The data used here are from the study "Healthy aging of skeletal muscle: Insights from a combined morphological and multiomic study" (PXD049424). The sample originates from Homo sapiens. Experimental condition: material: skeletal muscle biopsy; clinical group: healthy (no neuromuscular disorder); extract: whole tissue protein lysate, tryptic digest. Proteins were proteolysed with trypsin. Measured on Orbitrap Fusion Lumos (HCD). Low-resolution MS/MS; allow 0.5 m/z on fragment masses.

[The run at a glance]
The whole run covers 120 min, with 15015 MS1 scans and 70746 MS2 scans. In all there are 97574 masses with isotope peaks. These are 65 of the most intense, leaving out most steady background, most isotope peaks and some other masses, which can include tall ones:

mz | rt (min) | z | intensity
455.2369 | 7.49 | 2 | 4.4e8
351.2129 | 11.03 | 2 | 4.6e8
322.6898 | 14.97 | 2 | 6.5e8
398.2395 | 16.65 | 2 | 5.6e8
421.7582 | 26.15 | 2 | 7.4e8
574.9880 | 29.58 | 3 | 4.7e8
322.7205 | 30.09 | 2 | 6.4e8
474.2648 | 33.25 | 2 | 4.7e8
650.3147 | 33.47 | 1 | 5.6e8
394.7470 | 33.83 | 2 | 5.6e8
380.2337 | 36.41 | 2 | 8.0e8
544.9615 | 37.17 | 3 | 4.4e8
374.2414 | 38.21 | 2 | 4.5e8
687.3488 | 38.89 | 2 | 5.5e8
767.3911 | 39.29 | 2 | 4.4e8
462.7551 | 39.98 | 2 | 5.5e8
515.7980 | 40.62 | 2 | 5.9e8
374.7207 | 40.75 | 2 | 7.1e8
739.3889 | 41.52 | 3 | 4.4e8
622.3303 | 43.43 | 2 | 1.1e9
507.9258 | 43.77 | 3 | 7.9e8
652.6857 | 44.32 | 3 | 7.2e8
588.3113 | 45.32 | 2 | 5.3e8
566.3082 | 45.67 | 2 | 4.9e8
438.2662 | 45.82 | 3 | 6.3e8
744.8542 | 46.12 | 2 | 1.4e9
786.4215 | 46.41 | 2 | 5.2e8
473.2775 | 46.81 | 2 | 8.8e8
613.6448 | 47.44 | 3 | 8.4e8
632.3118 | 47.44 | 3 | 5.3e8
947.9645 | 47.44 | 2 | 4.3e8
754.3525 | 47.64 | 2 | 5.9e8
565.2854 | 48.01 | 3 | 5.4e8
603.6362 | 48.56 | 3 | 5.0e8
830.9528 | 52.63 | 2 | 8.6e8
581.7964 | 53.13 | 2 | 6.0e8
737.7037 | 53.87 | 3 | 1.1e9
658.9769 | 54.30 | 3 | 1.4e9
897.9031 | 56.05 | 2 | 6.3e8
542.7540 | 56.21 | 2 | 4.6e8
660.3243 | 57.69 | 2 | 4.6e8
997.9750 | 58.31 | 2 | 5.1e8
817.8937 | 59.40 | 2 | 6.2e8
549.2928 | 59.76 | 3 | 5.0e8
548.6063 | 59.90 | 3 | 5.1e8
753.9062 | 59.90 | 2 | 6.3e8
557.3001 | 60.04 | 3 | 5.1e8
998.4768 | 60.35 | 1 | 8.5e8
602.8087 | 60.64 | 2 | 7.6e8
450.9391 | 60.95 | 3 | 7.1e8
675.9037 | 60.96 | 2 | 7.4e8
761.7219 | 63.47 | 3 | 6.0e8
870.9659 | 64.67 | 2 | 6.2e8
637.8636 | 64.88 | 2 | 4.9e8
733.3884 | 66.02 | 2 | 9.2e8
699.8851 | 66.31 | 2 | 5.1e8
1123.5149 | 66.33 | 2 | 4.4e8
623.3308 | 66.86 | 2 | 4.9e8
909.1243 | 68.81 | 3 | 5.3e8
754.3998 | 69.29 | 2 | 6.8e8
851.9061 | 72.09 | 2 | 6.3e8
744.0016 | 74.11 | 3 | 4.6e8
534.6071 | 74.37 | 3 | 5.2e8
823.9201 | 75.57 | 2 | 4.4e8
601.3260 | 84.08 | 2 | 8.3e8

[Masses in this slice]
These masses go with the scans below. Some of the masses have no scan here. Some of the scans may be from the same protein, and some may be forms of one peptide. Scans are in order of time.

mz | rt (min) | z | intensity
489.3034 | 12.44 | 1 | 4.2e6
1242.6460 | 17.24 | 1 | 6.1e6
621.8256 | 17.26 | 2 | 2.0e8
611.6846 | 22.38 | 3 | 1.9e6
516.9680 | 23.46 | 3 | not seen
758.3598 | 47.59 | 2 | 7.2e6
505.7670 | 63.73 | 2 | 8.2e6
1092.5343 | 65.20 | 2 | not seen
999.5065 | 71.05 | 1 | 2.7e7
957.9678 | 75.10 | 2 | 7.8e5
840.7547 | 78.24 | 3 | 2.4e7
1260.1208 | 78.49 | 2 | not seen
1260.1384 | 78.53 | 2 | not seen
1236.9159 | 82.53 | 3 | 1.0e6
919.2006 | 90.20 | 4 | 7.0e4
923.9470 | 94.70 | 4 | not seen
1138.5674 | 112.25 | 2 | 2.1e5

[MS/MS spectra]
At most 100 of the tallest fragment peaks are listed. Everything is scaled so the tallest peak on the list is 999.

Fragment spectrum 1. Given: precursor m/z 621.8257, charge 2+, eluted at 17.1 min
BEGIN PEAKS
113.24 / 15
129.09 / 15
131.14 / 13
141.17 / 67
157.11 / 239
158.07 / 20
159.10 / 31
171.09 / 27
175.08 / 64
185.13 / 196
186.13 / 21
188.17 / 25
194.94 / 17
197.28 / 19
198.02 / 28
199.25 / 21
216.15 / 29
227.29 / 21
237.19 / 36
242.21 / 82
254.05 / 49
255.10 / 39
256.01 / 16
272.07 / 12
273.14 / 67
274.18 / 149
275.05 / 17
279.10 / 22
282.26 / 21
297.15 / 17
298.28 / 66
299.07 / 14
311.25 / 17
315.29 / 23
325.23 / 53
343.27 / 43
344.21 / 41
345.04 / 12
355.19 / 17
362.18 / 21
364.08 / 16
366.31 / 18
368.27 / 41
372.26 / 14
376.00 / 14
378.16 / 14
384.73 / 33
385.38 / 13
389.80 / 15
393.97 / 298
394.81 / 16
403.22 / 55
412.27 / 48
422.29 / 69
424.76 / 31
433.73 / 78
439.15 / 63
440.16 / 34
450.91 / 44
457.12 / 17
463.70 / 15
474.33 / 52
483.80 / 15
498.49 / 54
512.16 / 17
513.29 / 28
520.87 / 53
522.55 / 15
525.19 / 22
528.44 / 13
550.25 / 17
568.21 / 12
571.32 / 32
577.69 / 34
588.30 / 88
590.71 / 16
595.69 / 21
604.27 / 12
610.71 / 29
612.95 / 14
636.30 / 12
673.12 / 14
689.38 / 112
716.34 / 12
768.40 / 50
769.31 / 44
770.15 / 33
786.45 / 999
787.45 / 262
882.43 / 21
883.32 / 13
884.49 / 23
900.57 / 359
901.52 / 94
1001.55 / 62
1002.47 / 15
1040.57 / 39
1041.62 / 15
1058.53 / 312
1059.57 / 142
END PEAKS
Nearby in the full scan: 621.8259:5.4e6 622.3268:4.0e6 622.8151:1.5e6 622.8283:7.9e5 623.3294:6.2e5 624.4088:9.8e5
Top candidate: ALGTNPTNAEVR (prob. 99%)
Protein: Myosin light chain 1/3, skeletal muscle isoform (MYL1, P05976)
Peaks accounted for:
y1: 175.08
y2: 274.18
y3: 403.22
y4: 474.33
y5: 588.30
y6: 689.38
y7: 786.45
y7++: 393.97
y8: 900.57
y9: 1001.55
y10: 1058.53
b2: 185.13
b3: 242.21
b4: 343.27
y5-NH3: 571.32
y7-H2O: 768.40
y8-H2O: 882.43
b4-H2O: 325.23
b5-H2O: 439.15
a4: 315.29
a2 or y1-H2O: 157.11
y7 13C: 787.45
y8-H2O 13C: 883.32
y8 13C: 901.52
y9 13C: 1002.47
y10 13C: 1059.57

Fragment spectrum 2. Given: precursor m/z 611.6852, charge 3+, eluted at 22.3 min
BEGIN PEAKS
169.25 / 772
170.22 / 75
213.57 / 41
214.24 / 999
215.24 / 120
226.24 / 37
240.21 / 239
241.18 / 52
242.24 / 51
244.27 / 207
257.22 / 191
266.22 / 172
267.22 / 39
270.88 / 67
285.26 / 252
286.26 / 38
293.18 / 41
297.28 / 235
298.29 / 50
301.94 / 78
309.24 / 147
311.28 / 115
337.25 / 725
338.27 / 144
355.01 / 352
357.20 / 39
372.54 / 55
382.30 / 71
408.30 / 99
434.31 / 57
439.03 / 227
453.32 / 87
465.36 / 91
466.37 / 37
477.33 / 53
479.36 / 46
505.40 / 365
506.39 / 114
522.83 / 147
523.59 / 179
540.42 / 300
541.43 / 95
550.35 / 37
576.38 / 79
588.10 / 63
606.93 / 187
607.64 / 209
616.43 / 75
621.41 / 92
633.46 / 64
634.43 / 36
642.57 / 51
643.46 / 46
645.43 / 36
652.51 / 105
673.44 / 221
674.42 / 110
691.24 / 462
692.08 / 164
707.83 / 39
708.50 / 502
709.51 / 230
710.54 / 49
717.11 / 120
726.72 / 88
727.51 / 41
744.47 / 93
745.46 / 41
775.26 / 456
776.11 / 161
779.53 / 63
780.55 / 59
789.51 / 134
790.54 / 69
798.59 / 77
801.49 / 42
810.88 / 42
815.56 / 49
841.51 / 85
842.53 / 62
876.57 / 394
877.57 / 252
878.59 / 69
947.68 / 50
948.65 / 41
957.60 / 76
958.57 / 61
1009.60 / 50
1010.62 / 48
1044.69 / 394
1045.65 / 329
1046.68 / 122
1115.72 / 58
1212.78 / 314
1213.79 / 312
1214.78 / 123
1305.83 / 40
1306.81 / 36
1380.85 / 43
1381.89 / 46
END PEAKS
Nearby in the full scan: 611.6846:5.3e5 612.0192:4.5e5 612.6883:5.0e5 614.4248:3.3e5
Top candidate: AAAAPAPAPAPAPAPAPAKPK (prob. 99%)
Protein: Myosin light chain 1/3, skeletal muscle isoform (MYL1, P05976)
Peaks accounted for:
y2: 244.27
y5: 540.42
y5++: 270.88
y7: 708.50
y7++: 355.01
y8: 779.53
y9: 876.57
y9++: 439.03
y10: 947.68
y11: 1044.69
y11++: 522.83
y12: 1115.72
y13: 1212.78
y13++: 606.93
y14++: 642.57
y15: 1380.85
y15++: 691.24
y16++: 726.72
y17++: 775.26
b3: 214.24
b4: 285.26
b5: 382.30
b6: 453.32
b7: 550.35
b8: 621.41
b10: 789.51
b12: 957.60
b12++: 479.36
y2-H2O: 226.24
a4: 257.22
y5 13C: 541.43
y7 13C: 709.51
b10 13C: 790.54
y9 13C: 877.57
y11 13C: 1045.65
y15 13C: 1381.89

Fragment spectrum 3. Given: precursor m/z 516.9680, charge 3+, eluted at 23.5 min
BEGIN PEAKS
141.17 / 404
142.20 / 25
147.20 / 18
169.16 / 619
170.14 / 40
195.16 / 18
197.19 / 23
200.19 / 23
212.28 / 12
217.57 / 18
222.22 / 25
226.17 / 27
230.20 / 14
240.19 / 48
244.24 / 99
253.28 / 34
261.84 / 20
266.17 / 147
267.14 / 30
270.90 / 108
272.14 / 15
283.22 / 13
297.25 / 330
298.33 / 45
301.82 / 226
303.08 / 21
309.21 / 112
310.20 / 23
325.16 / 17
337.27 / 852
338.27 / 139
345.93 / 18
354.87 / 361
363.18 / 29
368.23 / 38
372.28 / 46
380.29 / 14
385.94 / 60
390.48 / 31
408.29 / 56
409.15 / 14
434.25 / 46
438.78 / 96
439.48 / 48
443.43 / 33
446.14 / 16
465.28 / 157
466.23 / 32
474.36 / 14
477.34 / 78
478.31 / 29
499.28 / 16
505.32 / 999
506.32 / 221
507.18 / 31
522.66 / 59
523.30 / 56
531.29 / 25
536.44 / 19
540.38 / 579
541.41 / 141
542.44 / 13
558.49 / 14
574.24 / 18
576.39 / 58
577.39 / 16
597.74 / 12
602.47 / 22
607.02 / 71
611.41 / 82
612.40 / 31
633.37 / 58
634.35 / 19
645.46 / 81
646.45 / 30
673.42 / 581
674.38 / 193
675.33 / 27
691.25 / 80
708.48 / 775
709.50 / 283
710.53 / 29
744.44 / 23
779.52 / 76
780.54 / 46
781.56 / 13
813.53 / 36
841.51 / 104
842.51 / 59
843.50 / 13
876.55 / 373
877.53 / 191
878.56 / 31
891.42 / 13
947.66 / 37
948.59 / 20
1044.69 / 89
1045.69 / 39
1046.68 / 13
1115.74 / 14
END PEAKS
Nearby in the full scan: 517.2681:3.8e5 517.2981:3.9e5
Against scan 2, this peptide measures about 284.15 Da lighter. The peaks in common include that scan's y7++, y8, y9, y9++, y10, y11, y12 and y13++. Moved by the same mass: that scan's b6 to 169.16 (b2 here), b7 to 266.17 (b3 here), b12 to 673.42 (b8 here).
Top candidate: PAPAPAPAPAPAPAKPK (prob. 99%)
Protein: Myosin light chain 1/3, skeletal muscle isoform (MYL1, P05976)
Peaks accounted for:
y2: 244.24
y3: 372.28
y4: 443.43
y4++: 222.22
y5: 540.38
y5++: 270.90
y6: 611.41
y7: 708.48
y7++: 354.87
y8: 779.52
y8++: 390.48
y9: 876.55
y9++: 438.78
y10: 947.66
y11: 1044.69
y12: 1115.74
y13++: 607.02
b2: 169.16
b3: 266.17
b5: 434.25
b7: 602.47
b7++: 301.82
b8: 673.42
b9++: 385.94
b10: 841.51
y2-H2O: 226.17
a2: 141.17
a4: 309.21
a6: 477.34
b4 or b8++: 337.27
b6 or b12++: 505.32
y5 13C: 541.41
y6 13C: 612.40
b8 13C: 674.38
y7 13C: 709.50
y8 13C: 780.54
b10 13C: 842.51
y9 13C: 877.53
y10 13C: 948.59
y11 13C: 1045.69

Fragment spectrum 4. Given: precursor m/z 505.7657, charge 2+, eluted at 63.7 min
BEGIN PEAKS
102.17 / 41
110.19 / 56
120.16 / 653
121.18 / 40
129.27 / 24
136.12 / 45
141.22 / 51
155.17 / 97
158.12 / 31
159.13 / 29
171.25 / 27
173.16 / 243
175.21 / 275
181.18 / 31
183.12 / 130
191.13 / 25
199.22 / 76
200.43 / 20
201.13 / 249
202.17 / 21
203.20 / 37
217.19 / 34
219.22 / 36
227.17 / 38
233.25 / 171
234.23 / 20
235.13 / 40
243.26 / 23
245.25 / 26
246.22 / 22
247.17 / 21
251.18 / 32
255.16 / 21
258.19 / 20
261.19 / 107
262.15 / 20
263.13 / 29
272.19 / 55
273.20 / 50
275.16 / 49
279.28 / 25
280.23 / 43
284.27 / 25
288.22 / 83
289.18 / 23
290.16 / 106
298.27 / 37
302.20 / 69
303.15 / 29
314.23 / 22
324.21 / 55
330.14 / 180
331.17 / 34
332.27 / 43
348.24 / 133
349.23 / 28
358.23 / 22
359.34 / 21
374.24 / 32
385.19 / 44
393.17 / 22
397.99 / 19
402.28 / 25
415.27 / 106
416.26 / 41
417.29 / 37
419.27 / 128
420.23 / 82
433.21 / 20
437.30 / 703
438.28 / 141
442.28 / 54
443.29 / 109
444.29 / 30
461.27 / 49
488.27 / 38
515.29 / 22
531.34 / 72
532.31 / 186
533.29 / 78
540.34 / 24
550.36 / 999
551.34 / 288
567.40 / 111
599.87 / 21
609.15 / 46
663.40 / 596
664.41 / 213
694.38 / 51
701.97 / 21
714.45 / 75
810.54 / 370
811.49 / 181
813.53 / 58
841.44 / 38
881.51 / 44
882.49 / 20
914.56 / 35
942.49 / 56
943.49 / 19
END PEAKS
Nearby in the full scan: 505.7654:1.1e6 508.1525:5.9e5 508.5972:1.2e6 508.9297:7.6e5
Top candidate: EAFLLFDR (prob. 90%)
Protein: Myosin light chain 1/3, skeletal muscle isoform (MYL1, P05976)
Peaks accounted for:
y1: 175.21
y2: 290.16
y3: 437.30
y4: 550.36
y5: 663.40
y6: 810.54
y7: 881.51
b2: 201.13
b3: 348.24
b4: 461.27
y1-NH3: 158.12
y2-H2O: 272.19
y3-H2O: 419.27
y4-H2O: 532.31
b2-H2O: 183.12
b3-H2O: 330.14
b4-H2O: 443.29
a1: 102.17
a2: 173.16
imm(F): 120.16
y3 13C: 438.28
b4-H2O 13C: 444.29
y4 13C: 551.34
y5 13C: 664.41
y6 13C: 811.49
y7 13C: 882.49

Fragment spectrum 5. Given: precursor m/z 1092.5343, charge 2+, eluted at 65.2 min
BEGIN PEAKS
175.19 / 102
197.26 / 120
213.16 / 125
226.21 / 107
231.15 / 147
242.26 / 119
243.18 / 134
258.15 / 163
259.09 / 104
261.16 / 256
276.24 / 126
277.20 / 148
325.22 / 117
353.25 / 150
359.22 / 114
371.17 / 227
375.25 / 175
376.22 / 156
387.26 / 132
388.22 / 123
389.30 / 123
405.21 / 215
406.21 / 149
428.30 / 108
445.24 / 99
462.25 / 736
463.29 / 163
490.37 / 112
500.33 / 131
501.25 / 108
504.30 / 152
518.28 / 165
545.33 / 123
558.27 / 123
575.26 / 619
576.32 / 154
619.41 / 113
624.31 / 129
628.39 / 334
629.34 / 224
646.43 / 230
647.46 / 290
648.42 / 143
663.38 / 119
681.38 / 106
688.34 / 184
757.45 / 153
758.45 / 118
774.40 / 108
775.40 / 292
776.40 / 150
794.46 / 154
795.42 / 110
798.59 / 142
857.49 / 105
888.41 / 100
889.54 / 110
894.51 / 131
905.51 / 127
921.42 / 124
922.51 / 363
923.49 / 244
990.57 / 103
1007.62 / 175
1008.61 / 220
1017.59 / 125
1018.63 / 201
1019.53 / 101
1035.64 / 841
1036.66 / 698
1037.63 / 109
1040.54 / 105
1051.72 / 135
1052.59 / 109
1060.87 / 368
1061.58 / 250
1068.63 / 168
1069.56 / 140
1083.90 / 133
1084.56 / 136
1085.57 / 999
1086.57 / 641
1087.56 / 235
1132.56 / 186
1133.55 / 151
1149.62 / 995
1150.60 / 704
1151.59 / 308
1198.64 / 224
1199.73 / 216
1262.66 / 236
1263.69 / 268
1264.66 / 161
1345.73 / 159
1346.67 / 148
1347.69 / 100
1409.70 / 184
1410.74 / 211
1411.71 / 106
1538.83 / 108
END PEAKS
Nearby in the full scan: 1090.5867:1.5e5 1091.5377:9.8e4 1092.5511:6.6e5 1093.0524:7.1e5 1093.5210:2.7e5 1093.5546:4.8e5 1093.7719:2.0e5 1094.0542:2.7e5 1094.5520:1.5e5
Top candidate: KIEFEQFLPM(+15.99)MQAISNNK (prob. 50%); KIEFEQFLPMM(+15.99)QAISNNK (prob. 40%)
Protein: Myosin light chain 1/3, skeletal muscle isoform (MYL1, P05976)
Peaks accounted for, taking the likeliest candidate:
y2: 261.16
y3: 375.25
y4: 462.25
y5: 575.26
y6: 646.43
y7: 774.40
y10: 1149.62
y11: 1262.66
y12: 1409.70
b2: 242.26
b3: 371.17
b4: 518.28
b5: 647.46
b6: 775.40
b7: 922.51
b8: 1035.64
b11: 1410.74
b12: 1538.83
y2-H2O: 243.18
y4-NH3: 445.24
y6-H2O: 628.39
y8-NH3: 888.41
b3-H2O: 353.25
b4-H2O: 500.33
b8-H2O: 1017.59
b8-NH3: 1018.63
a4: 490.37
a5: 619.41
a7: 894.51
a8: 1007.62
b6-H2O or y7-NH3: 757.45
y8 or b7-NH3: 905.51
b9 or y10-NH3: 1132.56
y4 13C: 463.29
y5 13C: 576.32
b5 13C: 648.42
b6 13C: 776.40
b7 13C: 923.49
b8-NH3 13C: 1019.53
b8 13C: 1036.66
y10 13C: 1150.60
b11 13C: 1411.71

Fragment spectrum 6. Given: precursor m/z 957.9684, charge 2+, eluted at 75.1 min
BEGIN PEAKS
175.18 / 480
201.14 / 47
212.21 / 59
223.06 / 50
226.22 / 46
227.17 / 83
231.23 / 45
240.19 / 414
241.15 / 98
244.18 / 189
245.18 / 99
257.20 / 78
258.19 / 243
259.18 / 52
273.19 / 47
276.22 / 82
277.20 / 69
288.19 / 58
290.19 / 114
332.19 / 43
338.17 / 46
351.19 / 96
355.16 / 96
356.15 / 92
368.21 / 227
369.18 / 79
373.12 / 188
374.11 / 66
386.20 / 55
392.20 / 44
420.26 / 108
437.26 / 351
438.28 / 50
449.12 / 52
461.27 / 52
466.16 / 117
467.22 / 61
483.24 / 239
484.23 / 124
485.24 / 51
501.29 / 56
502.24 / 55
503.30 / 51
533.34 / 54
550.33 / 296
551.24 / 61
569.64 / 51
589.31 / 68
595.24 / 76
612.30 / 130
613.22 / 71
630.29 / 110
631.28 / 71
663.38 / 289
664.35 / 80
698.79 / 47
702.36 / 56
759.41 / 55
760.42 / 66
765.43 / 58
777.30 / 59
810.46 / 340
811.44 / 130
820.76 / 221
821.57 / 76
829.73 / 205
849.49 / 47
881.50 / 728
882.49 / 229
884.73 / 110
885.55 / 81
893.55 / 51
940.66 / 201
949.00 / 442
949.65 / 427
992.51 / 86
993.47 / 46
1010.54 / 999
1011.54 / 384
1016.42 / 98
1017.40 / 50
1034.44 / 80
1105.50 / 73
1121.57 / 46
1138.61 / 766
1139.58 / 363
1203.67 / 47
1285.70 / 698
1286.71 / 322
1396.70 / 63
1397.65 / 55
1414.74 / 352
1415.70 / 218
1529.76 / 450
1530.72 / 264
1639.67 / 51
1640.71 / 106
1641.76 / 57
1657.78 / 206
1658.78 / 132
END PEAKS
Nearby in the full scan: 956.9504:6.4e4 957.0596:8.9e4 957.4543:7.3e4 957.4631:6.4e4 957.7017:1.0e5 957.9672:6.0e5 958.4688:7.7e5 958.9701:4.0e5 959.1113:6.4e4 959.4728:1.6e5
Against scan 4, this peptide measures about 904.41 Da heavier. The peaks in common include scan 4's y1, y2, y3, y4, y5, y6 and y7. Shifted by that mass: scan 4's b2 to 1105.50 (b9 here).
Top candidate: EQQDEFKEAFLLFDR (prob. 99%)
Protein: Myosin light chain 1/3, skeletal muscle isoform (MYL1, P05976)
Peaks accounted for:
y1: 175.18
y2: 290.19
y3: 437.26
y4: 550.33
y5: 663.38
y6: 810.46
y7: 881.50
y8: 1010.54
y9: 1138.61
y10: 1285.70
y11: 1414.74
y12: 1529.76
y12++: 765.43
y13: 1657.78
y13++: 829.73
y14++: 893.55
b2: 258.19
b3: 386.20
b4: 501.29
b5: 630.29
b6: 777.30
b8: 1034.44
b9: 1105.50
y2-NH3: 273.19
y3-NH3: 420.26
y4-NH3: 533.34
y8-H2O: 992.51
y9-NH3: 1121.57
y11-H2O: 1396.70
y13-NH3: 1640.71
b2-H2O: 240.19
b3-H2O: 368.21
b4-H2O: 483.24
b5-H2O: 612.30
b6-H2O: 759.41
b6-NH3: 760.42
b8-H2O: 1016.42
precursor-H2O++: 949.00
y3 13C: 438.28
y4 13C: 551.24
y5 13C: 664.35
y6 13C: 811.44
y7 13C: 882.49
y8 13C: 1011.54
y9 13C: 1139.58
y10 13C: 1286.71
y11 13C: 1415.70
y12 13C: 1530.72
y13-NH3 13C: 1641.76
y13 13C: 1658.78

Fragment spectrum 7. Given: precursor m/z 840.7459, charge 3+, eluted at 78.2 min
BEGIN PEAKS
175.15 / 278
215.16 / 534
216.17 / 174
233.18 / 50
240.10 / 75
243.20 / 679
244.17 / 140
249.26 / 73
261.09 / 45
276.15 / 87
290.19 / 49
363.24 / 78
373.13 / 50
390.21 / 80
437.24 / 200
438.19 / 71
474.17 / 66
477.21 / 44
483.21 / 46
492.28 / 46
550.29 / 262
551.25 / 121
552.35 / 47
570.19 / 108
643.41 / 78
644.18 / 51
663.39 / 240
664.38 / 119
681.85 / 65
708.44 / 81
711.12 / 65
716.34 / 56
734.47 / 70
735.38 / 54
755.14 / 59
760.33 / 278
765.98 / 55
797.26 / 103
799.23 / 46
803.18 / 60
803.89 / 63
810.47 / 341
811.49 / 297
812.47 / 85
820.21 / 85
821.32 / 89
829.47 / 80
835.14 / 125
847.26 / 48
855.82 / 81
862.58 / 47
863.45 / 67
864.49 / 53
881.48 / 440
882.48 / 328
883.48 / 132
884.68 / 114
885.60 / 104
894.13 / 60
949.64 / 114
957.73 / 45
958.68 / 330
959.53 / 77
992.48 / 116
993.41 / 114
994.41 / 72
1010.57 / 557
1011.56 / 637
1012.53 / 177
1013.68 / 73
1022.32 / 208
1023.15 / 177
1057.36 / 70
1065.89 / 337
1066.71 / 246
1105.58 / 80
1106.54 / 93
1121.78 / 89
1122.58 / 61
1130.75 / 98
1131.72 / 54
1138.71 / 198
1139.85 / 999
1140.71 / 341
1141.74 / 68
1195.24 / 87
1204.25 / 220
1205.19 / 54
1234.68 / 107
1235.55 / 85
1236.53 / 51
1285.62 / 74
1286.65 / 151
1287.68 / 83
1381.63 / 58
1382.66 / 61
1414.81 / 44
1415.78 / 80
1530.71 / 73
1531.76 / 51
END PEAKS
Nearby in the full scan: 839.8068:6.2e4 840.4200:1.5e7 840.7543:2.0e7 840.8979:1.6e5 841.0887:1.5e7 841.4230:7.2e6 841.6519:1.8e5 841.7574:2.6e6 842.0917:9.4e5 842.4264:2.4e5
Against scan 6, the neutral mass is about 605.29 Da heavier. Recurring here: that scan's y5, y6, y7, y8, y9, y10, y11 and y13++. Shifted by that mass: scan 6's b4 to 1106.54 (b9 here), b6 to 1382.66 (b11 here).
Top candidate: IEFSKEQ(+0.98)QDEFKEAFLLFDR (prob. 60%); IEFSKEQQ(+0.98)DEFKEAFLLFDR (prob. 25%)
Protein: Myosin light chain 1/3, skeletal muscle isoform (MYL1, P05976)
Peaks accounted for, taking the likeliest candidate:
y1: 175.15
y2: 290.19
y3: 437.24
y4: 550.29
y4++: 276.15
y5: 663.39
y6: 810.47
y7: 881.48
y8: 1010.57
y9: 1138.71
y10: 1285.62
y10++: 643.41
y11: 1414.81
y13++: 829.47
y14++: 894.13
y15++: 958.68
y17++: 1065.89
y18++: 1139.85
y18+++: 760.33
y19++: 1204.25
b2: 243.20
b3: 390.21
b4: 477.21
b6: 734.47
b9: 1106.54
b11: 1382.66
b14++: 855.82
y8-H2O: 992.48
y15-H2O++: 949.64
y18-H2O++: 1130.75
y19-H2O++: 1195.24
b6-H2O: 716.34
a2: 215.16
precursor-H2O+++: 835.14
y3 13C: 438.19
y4 13C: 551.25
y5 13C: 664.38

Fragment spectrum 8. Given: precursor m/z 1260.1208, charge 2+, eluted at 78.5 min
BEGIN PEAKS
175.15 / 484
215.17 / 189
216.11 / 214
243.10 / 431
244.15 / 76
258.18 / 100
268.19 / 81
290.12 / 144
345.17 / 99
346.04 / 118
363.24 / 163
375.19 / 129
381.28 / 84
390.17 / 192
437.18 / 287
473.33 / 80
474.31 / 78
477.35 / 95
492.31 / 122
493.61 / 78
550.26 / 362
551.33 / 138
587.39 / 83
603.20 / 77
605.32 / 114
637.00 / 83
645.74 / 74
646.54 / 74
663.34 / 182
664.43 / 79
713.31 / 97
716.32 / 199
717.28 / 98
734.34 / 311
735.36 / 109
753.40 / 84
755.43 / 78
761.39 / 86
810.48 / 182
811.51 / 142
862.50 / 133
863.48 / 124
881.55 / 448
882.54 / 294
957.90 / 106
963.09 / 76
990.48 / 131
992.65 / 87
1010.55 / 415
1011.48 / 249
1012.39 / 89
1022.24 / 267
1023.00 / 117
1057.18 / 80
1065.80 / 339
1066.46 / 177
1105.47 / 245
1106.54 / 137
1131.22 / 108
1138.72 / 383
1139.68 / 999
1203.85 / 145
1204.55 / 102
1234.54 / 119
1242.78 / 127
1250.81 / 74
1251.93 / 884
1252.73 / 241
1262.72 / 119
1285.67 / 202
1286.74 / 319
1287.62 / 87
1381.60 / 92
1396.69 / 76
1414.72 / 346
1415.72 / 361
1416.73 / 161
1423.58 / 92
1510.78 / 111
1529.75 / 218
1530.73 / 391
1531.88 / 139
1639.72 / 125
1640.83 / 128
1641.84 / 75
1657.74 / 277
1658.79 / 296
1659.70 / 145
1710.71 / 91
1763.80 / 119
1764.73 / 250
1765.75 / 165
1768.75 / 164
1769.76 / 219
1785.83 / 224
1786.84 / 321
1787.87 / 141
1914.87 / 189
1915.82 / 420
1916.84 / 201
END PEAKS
Against scan 6, this peptide measures about 604.30 Da heavier. Shared peaks include that scan's y6, y7, y8, y9, y10, y11, y12 and y13. Moved by the same mass: scan 6's b2 to 862.50 (b7 here), b3 to 990.48 (b8 here), b4 to 1105.47 (b9 here), b5 to 1234.54 (b10 here), b6 to 1381.60 (b11 here).
Top candidate: IEFSKEQQDEFKEAFLLFDR (prob. 99%)
Protein: Myosin light chain 1/3, skeletal muscle isoform (MYL1, P05976)
Peaks accounted for:
y1: 175.15
y2: 290.12
y3: 437.18
y4: 550.26
y5: 663.34
y6: 810.48
y7: 881.55
y8: 1010.55
y9: 1138.72
y10: 1285.67
y11: 1414.72
y12: 1529.75
y13: 1657.74
y14: 1785.83
y15: 1914.87
y15++: 957.90
y16++: 1022.24
y17++: 1065.80
y19++: 1203.85
b2: 243.10
b3: 390.17
b4: 477.35
b5: 605.32
b6: 734.34
b7: 862.50
b8: 990.48
b9: 1105.47
b10: 1234.54
b11: 1381.60
b12++: 755.43
y11-H2O: 1396.69
b5-H2O: 587.39
b6-H2O: 716.32
a2: 215.17
precursor-NH3++: 1251.93
y4 13C: 551.33
y5 13C: 664.43
b6 13C: 735.36
y7 13C: 882.54
y8 13C: 1011.48
b9 13C: 1106.54
y11 13C: 1415.72
y13 13C: 1658.79

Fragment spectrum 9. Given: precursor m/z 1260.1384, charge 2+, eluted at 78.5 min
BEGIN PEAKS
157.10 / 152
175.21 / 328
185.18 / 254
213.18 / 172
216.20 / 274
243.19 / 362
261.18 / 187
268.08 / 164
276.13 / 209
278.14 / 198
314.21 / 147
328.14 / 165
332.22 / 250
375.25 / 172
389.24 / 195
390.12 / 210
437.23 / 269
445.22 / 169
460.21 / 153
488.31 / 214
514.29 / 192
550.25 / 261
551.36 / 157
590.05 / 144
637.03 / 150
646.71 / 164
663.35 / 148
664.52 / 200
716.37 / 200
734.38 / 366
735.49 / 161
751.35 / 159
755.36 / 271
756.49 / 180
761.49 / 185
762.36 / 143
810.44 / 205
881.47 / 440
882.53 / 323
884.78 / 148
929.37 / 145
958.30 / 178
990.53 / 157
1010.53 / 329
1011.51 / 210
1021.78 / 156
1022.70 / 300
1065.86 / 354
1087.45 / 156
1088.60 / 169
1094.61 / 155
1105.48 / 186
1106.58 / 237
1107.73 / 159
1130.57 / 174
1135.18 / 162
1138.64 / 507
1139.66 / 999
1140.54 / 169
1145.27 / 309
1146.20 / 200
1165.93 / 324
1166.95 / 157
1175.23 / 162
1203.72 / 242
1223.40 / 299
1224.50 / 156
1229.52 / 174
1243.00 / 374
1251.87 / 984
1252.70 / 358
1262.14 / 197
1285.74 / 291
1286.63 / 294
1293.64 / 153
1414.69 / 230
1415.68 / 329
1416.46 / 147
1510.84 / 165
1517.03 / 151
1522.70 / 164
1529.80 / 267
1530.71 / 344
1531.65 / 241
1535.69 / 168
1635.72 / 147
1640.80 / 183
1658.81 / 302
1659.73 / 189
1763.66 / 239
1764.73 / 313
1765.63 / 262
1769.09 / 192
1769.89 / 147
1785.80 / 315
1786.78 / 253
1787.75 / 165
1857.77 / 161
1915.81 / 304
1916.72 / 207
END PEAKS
Same precursor as scan 8 and at about the same time. Recurring here: scan 8's y8, y9, y10, y11, y12, y14, y17++ and y19++.
Top candidate: IEFSKEQQDEFKEAFLLFDR (prob. 90%)
Protein: Myosin light chain 1/3, skeletal muscle isoform (MYL1, P05976)
Peaks accounted for:
y1: 175.21
y3: 437.23
y4: 550.25
y5: 663.35
y6: 810.44
y7: 881.47
y8: 1010.53
y9: 1138.64
y10: 1285.74
y11: 1414.69
y12: 1529.80
y14: 1785.80
y17++: 1065.86
y19++: 1203.72
b2: 243.19
b3: 390.12
b6: 734.38
b8: 990.53
b9: 1105.48
b12++: 755.36
y1-H2O: 157.10
y13-NH3: 1640.80
b6-H2O: 716.37
b9-H2O: 1087.45
b6 13C: 735.49
y8 13C: 1011.51
y10 13C: 1286.63
y14 13C: 1786.78

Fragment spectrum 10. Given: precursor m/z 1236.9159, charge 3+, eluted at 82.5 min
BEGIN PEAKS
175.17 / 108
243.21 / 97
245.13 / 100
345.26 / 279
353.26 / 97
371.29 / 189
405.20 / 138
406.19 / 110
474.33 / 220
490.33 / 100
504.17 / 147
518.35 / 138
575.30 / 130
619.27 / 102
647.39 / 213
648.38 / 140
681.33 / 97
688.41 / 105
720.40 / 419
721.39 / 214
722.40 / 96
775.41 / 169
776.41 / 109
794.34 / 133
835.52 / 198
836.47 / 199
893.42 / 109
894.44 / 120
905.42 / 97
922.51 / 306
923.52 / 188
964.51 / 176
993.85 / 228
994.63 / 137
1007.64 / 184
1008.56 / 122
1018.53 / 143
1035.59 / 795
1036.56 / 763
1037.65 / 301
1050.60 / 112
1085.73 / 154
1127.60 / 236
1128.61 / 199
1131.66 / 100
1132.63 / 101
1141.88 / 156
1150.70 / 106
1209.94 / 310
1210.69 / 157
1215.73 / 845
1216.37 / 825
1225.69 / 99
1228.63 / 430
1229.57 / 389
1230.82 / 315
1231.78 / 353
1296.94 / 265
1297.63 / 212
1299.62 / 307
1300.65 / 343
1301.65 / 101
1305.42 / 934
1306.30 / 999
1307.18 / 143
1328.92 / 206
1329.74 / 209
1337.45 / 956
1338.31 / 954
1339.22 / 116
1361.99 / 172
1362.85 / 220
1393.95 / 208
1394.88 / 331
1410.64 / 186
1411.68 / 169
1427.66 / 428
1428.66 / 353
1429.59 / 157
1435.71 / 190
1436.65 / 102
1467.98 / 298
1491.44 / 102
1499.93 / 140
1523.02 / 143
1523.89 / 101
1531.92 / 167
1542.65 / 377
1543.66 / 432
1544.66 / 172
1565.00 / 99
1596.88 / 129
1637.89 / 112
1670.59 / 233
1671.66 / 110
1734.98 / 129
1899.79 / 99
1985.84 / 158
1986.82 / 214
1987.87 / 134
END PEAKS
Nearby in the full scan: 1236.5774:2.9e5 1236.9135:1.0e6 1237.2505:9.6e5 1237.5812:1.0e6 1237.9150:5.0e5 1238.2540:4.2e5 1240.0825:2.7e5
Top candidate: KIEFEQFLPM(+15.99)MQAISNNKDQ(+0.98)ATYEDFVEGLR (prob. 40%); KIEFEQFLP(+15.99)MMQAISNNKDQ(+0.98)ATYEDFVEGLR (prob. 15%); KIEFEQFLPMM(+15.99)QAISNNKDQ(+0.98)ATYEDFVEGLR (prob. 15%); KIEFEQFLPM(+15.99)MQAISNN(+0.98)KDQATYEDFVEGLR (prob. 10%)
Protein: Myosin light chain 1/3, skeletal muscle isoform (MYL1, P05976), if the peptide is right
Peaks accounted for, taking the likeliest candidate:
y1: 175.17
y3: 345.26
y4: 474.33
y6: 720.40
y7: 835.52
y8: 964.51
y9: 1127.60
y10: 1228.63
y11: 1299.62
y12: 1428.66
y13: 1543.66
y14++: 836.47
y15++: 893.42
y16: 1899.79
y17: 1986.82
y17++: 993.85
y18++: 1050.60
y21++: 1215.73
y23++: 1337.45
y25++: 1467.98
y26++: 1531.92
b3: 371.29
b4: 518.35
b5: 647.39
b6: 775.41
b7: 922.51
b8: 1035.59
b9: 1132.63
y10-H2O: 1210.69
b3-H2O: 353.26
b8-NH3: 1018.53
a4: 490.33
a7: 894.44
b15++ or b7-NH3: 905.42
b11 or y12-H2O: 1410.64
y6 13C: 721.39
b6 13C: 776.41
b7 13C: 923.52
y9 13C: 1128.61
y10 13C: 1229.57
y12 13C: 1429.59
y13 13C: 1544.66
y17 13C: 1987.87

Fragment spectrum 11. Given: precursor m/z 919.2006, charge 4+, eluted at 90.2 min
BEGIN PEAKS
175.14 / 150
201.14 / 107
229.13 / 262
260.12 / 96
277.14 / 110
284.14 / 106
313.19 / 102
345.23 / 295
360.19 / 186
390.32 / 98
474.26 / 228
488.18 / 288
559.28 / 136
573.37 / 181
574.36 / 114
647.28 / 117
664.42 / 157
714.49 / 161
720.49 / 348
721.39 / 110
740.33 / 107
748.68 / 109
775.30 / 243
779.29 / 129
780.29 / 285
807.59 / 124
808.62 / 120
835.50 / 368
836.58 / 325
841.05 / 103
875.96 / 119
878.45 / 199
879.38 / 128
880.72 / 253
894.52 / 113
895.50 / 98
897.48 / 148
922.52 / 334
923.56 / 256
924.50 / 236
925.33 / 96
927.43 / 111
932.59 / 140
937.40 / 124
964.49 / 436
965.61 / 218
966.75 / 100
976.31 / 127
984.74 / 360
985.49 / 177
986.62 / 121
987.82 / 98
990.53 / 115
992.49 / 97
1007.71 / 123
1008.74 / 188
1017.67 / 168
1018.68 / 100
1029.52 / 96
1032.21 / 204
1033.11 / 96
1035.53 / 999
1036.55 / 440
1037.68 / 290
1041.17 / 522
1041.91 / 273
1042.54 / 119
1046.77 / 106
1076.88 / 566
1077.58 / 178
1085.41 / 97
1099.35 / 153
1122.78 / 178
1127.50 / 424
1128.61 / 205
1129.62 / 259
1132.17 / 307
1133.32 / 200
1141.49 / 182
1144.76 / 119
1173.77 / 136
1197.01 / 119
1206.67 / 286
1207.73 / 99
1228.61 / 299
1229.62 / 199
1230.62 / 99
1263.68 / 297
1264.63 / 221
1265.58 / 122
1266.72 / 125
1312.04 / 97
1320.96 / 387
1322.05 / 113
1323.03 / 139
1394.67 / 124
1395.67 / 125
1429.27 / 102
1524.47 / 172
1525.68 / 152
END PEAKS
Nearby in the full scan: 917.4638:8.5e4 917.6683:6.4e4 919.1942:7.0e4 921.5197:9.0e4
Top candidate: KIEFEQFLPMMQAISNNKD(-18.01)QATYEDFVEGLR (prob. 50%); KIEFEQFLPMMQAISNNKDQAT(-18.01)YEDFVEGLR (prob. 15%); KIEFEQFLPMMQAIS(-18.01)NNKDQATYEDFVEGLR (prob. 10%)
Protein: Myosin light chain 1/3, skeletal muscle isoform (MYL1, P05976), if the peptide is right
Peaks accounted for, taking the likeliest candidate:
y1: 175.14
y3: 345.23
y4: 474.26
y5: 573.37
y6: 720.49
y7: 835.50
y8: 964.49
y9: 1127.50
y10: 1228.61
y12++: 714.49
y17++: 984.74
y18++: 1041.17
y19++: 1076.88
b5: 647.28
b7: 922.52
b8: 1035.53
b10: 1263.68
b11: 1394.67
b15++: 897.48
a7: 894.52
y6 13C: 721.39
y8 13C: 965.61
b8 13C: 1036.55
y9 13C: 1128.61
y10 13C: 1229.62
b10 13C: 1264.63
b11 13C: 1395.67

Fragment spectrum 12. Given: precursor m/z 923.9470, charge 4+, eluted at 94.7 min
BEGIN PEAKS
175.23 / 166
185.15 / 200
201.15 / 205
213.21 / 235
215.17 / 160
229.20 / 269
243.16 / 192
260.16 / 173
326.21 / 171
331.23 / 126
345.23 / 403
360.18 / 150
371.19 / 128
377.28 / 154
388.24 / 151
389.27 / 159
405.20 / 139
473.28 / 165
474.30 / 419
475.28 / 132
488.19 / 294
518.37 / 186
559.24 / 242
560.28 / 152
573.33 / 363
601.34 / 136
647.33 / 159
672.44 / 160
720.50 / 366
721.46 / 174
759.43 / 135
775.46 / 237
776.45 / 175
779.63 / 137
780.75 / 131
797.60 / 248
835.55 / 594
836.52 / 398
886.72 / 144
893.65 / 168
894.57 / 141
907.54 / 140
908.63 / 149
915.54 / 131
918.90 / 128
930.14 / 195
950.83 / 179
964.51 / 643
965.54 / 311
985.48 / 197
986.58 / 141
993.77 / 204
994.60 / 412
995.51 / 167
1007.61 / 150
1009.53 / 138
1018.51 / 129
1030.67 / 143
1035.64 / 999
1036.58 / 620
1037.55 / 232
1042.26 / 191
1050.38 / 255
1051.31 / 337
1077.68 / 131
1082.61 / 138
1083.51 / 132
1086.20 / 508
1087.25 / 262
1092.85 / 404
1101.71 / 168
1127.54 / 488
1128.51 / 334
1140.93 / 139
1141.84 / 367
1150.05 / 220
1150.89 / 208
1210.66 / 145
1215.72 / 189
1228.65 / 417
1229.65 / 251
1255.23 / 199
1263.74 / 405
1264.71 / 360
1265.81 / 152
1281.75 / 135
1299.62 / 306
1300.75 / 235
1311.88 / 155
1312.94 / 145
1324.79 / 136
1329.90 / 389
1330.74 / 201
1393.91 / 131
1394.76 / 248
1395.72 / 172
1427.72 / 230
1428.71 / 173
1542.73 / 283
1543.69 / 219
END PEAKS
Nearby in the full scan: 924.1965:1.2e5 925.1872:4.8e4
Top candidate: KIEFEQFLPMMQAISNNKDQ(+0.98)ATYEDFVEGLR (prob. 50%); KIEFEQFLPMMQAISNN(+0.98)KDQATYEDFVEGLR (prob. 25%); KIEFEQFLPMMQAISN(+0.98)NKDQATYEDFVEGLR (prob. 20%)
Protein: Myosin light chain 1/3, skeletal muscle isoform (MYL1, P05976)
Peaks accounted for, taking the likeliest candidate:
y1: 175.23
y3: 345.23
y4: 474.30
y5: 573.33
y6: 720.50
y7: 835.55
y8: 964.51
y9: 1127.54
y10: 1228.65
y11: 1299.62
y12: 1428.71
y13: 1543.69
y15++: 893.65
y19++: 1086.20
y20++: 1150.05
y21++: 1215.72
y23++: 1329.90
b3: 371.19
b4: 518.37
b5: 647.33
b6: 775.46
b6++: 388.24
b8: 1035.64
b10: 1263.74
b11: 1394.76
b13++: 797.60
y10-H2O: 1210.66
b8-NH3: 1018.51
a8: 1007.61
y4 13C: 475.28
y6 13C: 721.46
y7 13C: 836.52
y8 13C: 965.54
b8 13C: 1036.58
y9 13C: 1128.51
y10 13C: 1229.65
b10 13C: 1264.71
y11 13C: 1300.75
b11 13C: 1395.72

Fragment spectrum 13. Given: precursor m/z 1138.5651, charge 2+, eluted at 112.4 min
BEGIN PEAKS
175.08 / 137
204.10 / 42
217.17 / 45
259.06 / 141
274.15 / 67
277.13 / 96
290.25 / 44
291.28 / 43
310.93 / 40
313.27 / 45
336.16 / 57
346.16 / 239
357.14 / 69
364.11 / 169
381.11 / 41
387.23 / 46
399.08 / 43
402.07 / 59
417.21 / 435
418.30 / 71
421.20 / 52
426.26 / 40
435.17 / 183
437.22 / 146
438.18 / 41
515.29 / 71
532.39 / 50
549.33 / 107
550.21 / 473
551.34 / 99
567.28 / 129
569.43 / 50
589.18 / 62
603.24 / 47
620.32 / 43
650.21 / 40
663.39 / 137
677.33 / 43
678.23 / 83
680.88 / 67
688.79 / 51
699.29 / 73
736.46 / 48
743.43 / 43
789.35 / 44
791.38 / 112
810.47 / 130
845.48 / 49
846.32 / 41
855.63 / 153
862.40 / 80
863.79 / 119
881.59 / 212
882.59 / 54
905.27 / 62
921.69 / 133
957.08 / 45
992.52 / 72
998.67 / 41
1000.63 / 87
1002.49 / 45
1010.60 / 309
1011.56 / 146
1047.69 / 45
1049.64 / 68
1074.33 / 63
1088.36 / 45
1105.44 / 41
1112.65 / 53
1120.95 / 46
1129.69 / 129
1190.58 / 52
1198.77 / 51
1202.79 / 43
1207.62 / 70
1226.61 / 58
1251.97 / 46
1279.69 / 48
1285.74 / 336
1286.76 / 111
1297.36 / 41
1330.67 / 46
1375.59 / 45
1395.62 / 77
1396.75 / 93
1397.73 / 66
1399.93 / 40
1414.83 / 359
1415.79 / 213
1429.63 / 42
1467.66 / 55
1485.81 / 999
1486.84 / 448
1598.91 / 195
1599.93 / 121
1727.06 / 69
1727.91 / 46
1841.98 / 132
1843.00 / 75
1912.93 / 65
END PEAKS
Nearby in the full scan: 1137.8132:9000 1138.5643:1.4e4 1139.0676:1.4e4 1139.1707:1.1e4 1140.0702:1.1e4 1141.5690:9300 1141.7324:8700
Compared with scan 4, this peptide measures about 1265.60 Da heavier. Shared peaks include that scan's y1, y2, y3, y5, y6 and y7.
Top candidate: (+42.01)-SFSADQIAEFKEAFLLFDR (prob. 99%)
Protein: a variant or close relative of Myosin light chain 1/3, skeletal muscle isoform (MYL1, P05976)
Peaks accounted for:
y1: 175.08
y2: 290.25
y3: 437.22
y5: 663.39
y6: 810.47
y7: 881.59
y8: 1010.60
y10: 1285.74
y11: 1414.83
y12: 1485.81
y12++: 743.43
y13: 1598.91
y15: 1841.98
y15++: 921.69
y16: 1912.93
y16++: 957.08
y17++: 1000.63
b2: 277.13
b3: 364.11
b4: 435.17
b5: 550.21
b6: 678.23
b7: 791.38
b8: 862.40
b12: 1395.62
y8-H2O: 992.52
y11-H2O: 1396.75
b2-H2O: 259.06
b3-H2O: 346.16
b4-H2O: 417.21
b8-NH3: 845.48
a3: 336.16
a6: 650.21
y14++ or b15++: 863.79
precursor-H2O++: 1129.69
b4-H2O 13C: 418.30
y3 13C: 438.18
b5 13C: 551.34
y7 13C: 882.59
y8 13C: 1011.56
y10 13C: 1286.76
y11 13C: 1415.79
y12 13C: 1486.84
y13 13C: 1599.93
y15 13C: 1843.00

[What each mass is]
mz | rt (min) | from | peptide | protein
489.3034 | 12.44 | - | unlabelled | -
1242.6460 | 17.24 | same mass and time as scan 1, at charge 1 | ALGTNPTNAEVR | MYL1
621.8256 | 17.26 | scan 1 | ALGTNPTNAEVR | MYL1
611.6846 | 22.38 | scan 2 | AAAAPAPAPAPAPAPAPAKPK | MYL1
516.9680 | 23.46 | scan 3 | PAPAPAPAPAPAPAKPK | MYL1
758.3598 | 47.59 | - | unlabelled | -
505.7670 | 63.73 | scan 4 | EAFLLFDR | MYL1
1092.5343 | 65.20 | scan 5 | KIEFEQFLPM(+15.99)MQAISNNK (site uncertain) | MYL1
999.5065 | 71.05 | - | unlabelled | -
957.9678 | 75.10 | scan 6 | EQQDEFKEAFLLFDR | MYL1
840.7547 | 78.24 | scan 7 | IEFSKEQ(+0.98)QDEFKEAFLLFDR (site uncertain) | MYL1
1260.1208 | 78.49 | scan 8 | IEFSKEQQDEFKEAFLLFDR | MYL1
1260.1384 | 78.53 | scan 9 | IEFSKEQQDEFKEAFLLFDR | MYL1
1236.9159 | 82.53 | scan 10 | KIEFEQFLPM(+15.99)MQAISNNKDQ(+0.98)ATYEDFVEGLR (only a guess) | MYL1, if the peptide is right
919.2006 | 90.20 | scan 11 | KIEFEQFLPMMQAISNNKD(-18.01)QATYEDFVEGLR (uncertain) | MYL1, if the peptide is right
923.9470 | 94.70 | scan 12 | KIEFEQFLPMMQAISNNKDQ(+0.98)ATYEDFVEGLR (site uncertain) | MYL1
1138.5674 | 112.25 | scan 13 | (+42.01)-SFSADQIAEFKEAFLLFDR | a variant or close relative of MYL1

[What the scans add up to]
- Scans 1, 2, 3, 4, 5, 6, 7, 8, 9, 12 and 13: 9 peptides of Myosin light chain 1/3, skeletal muscle isoform (MYL1, P05976) or of its close relatives. Scans 10 and 11 may belong here too.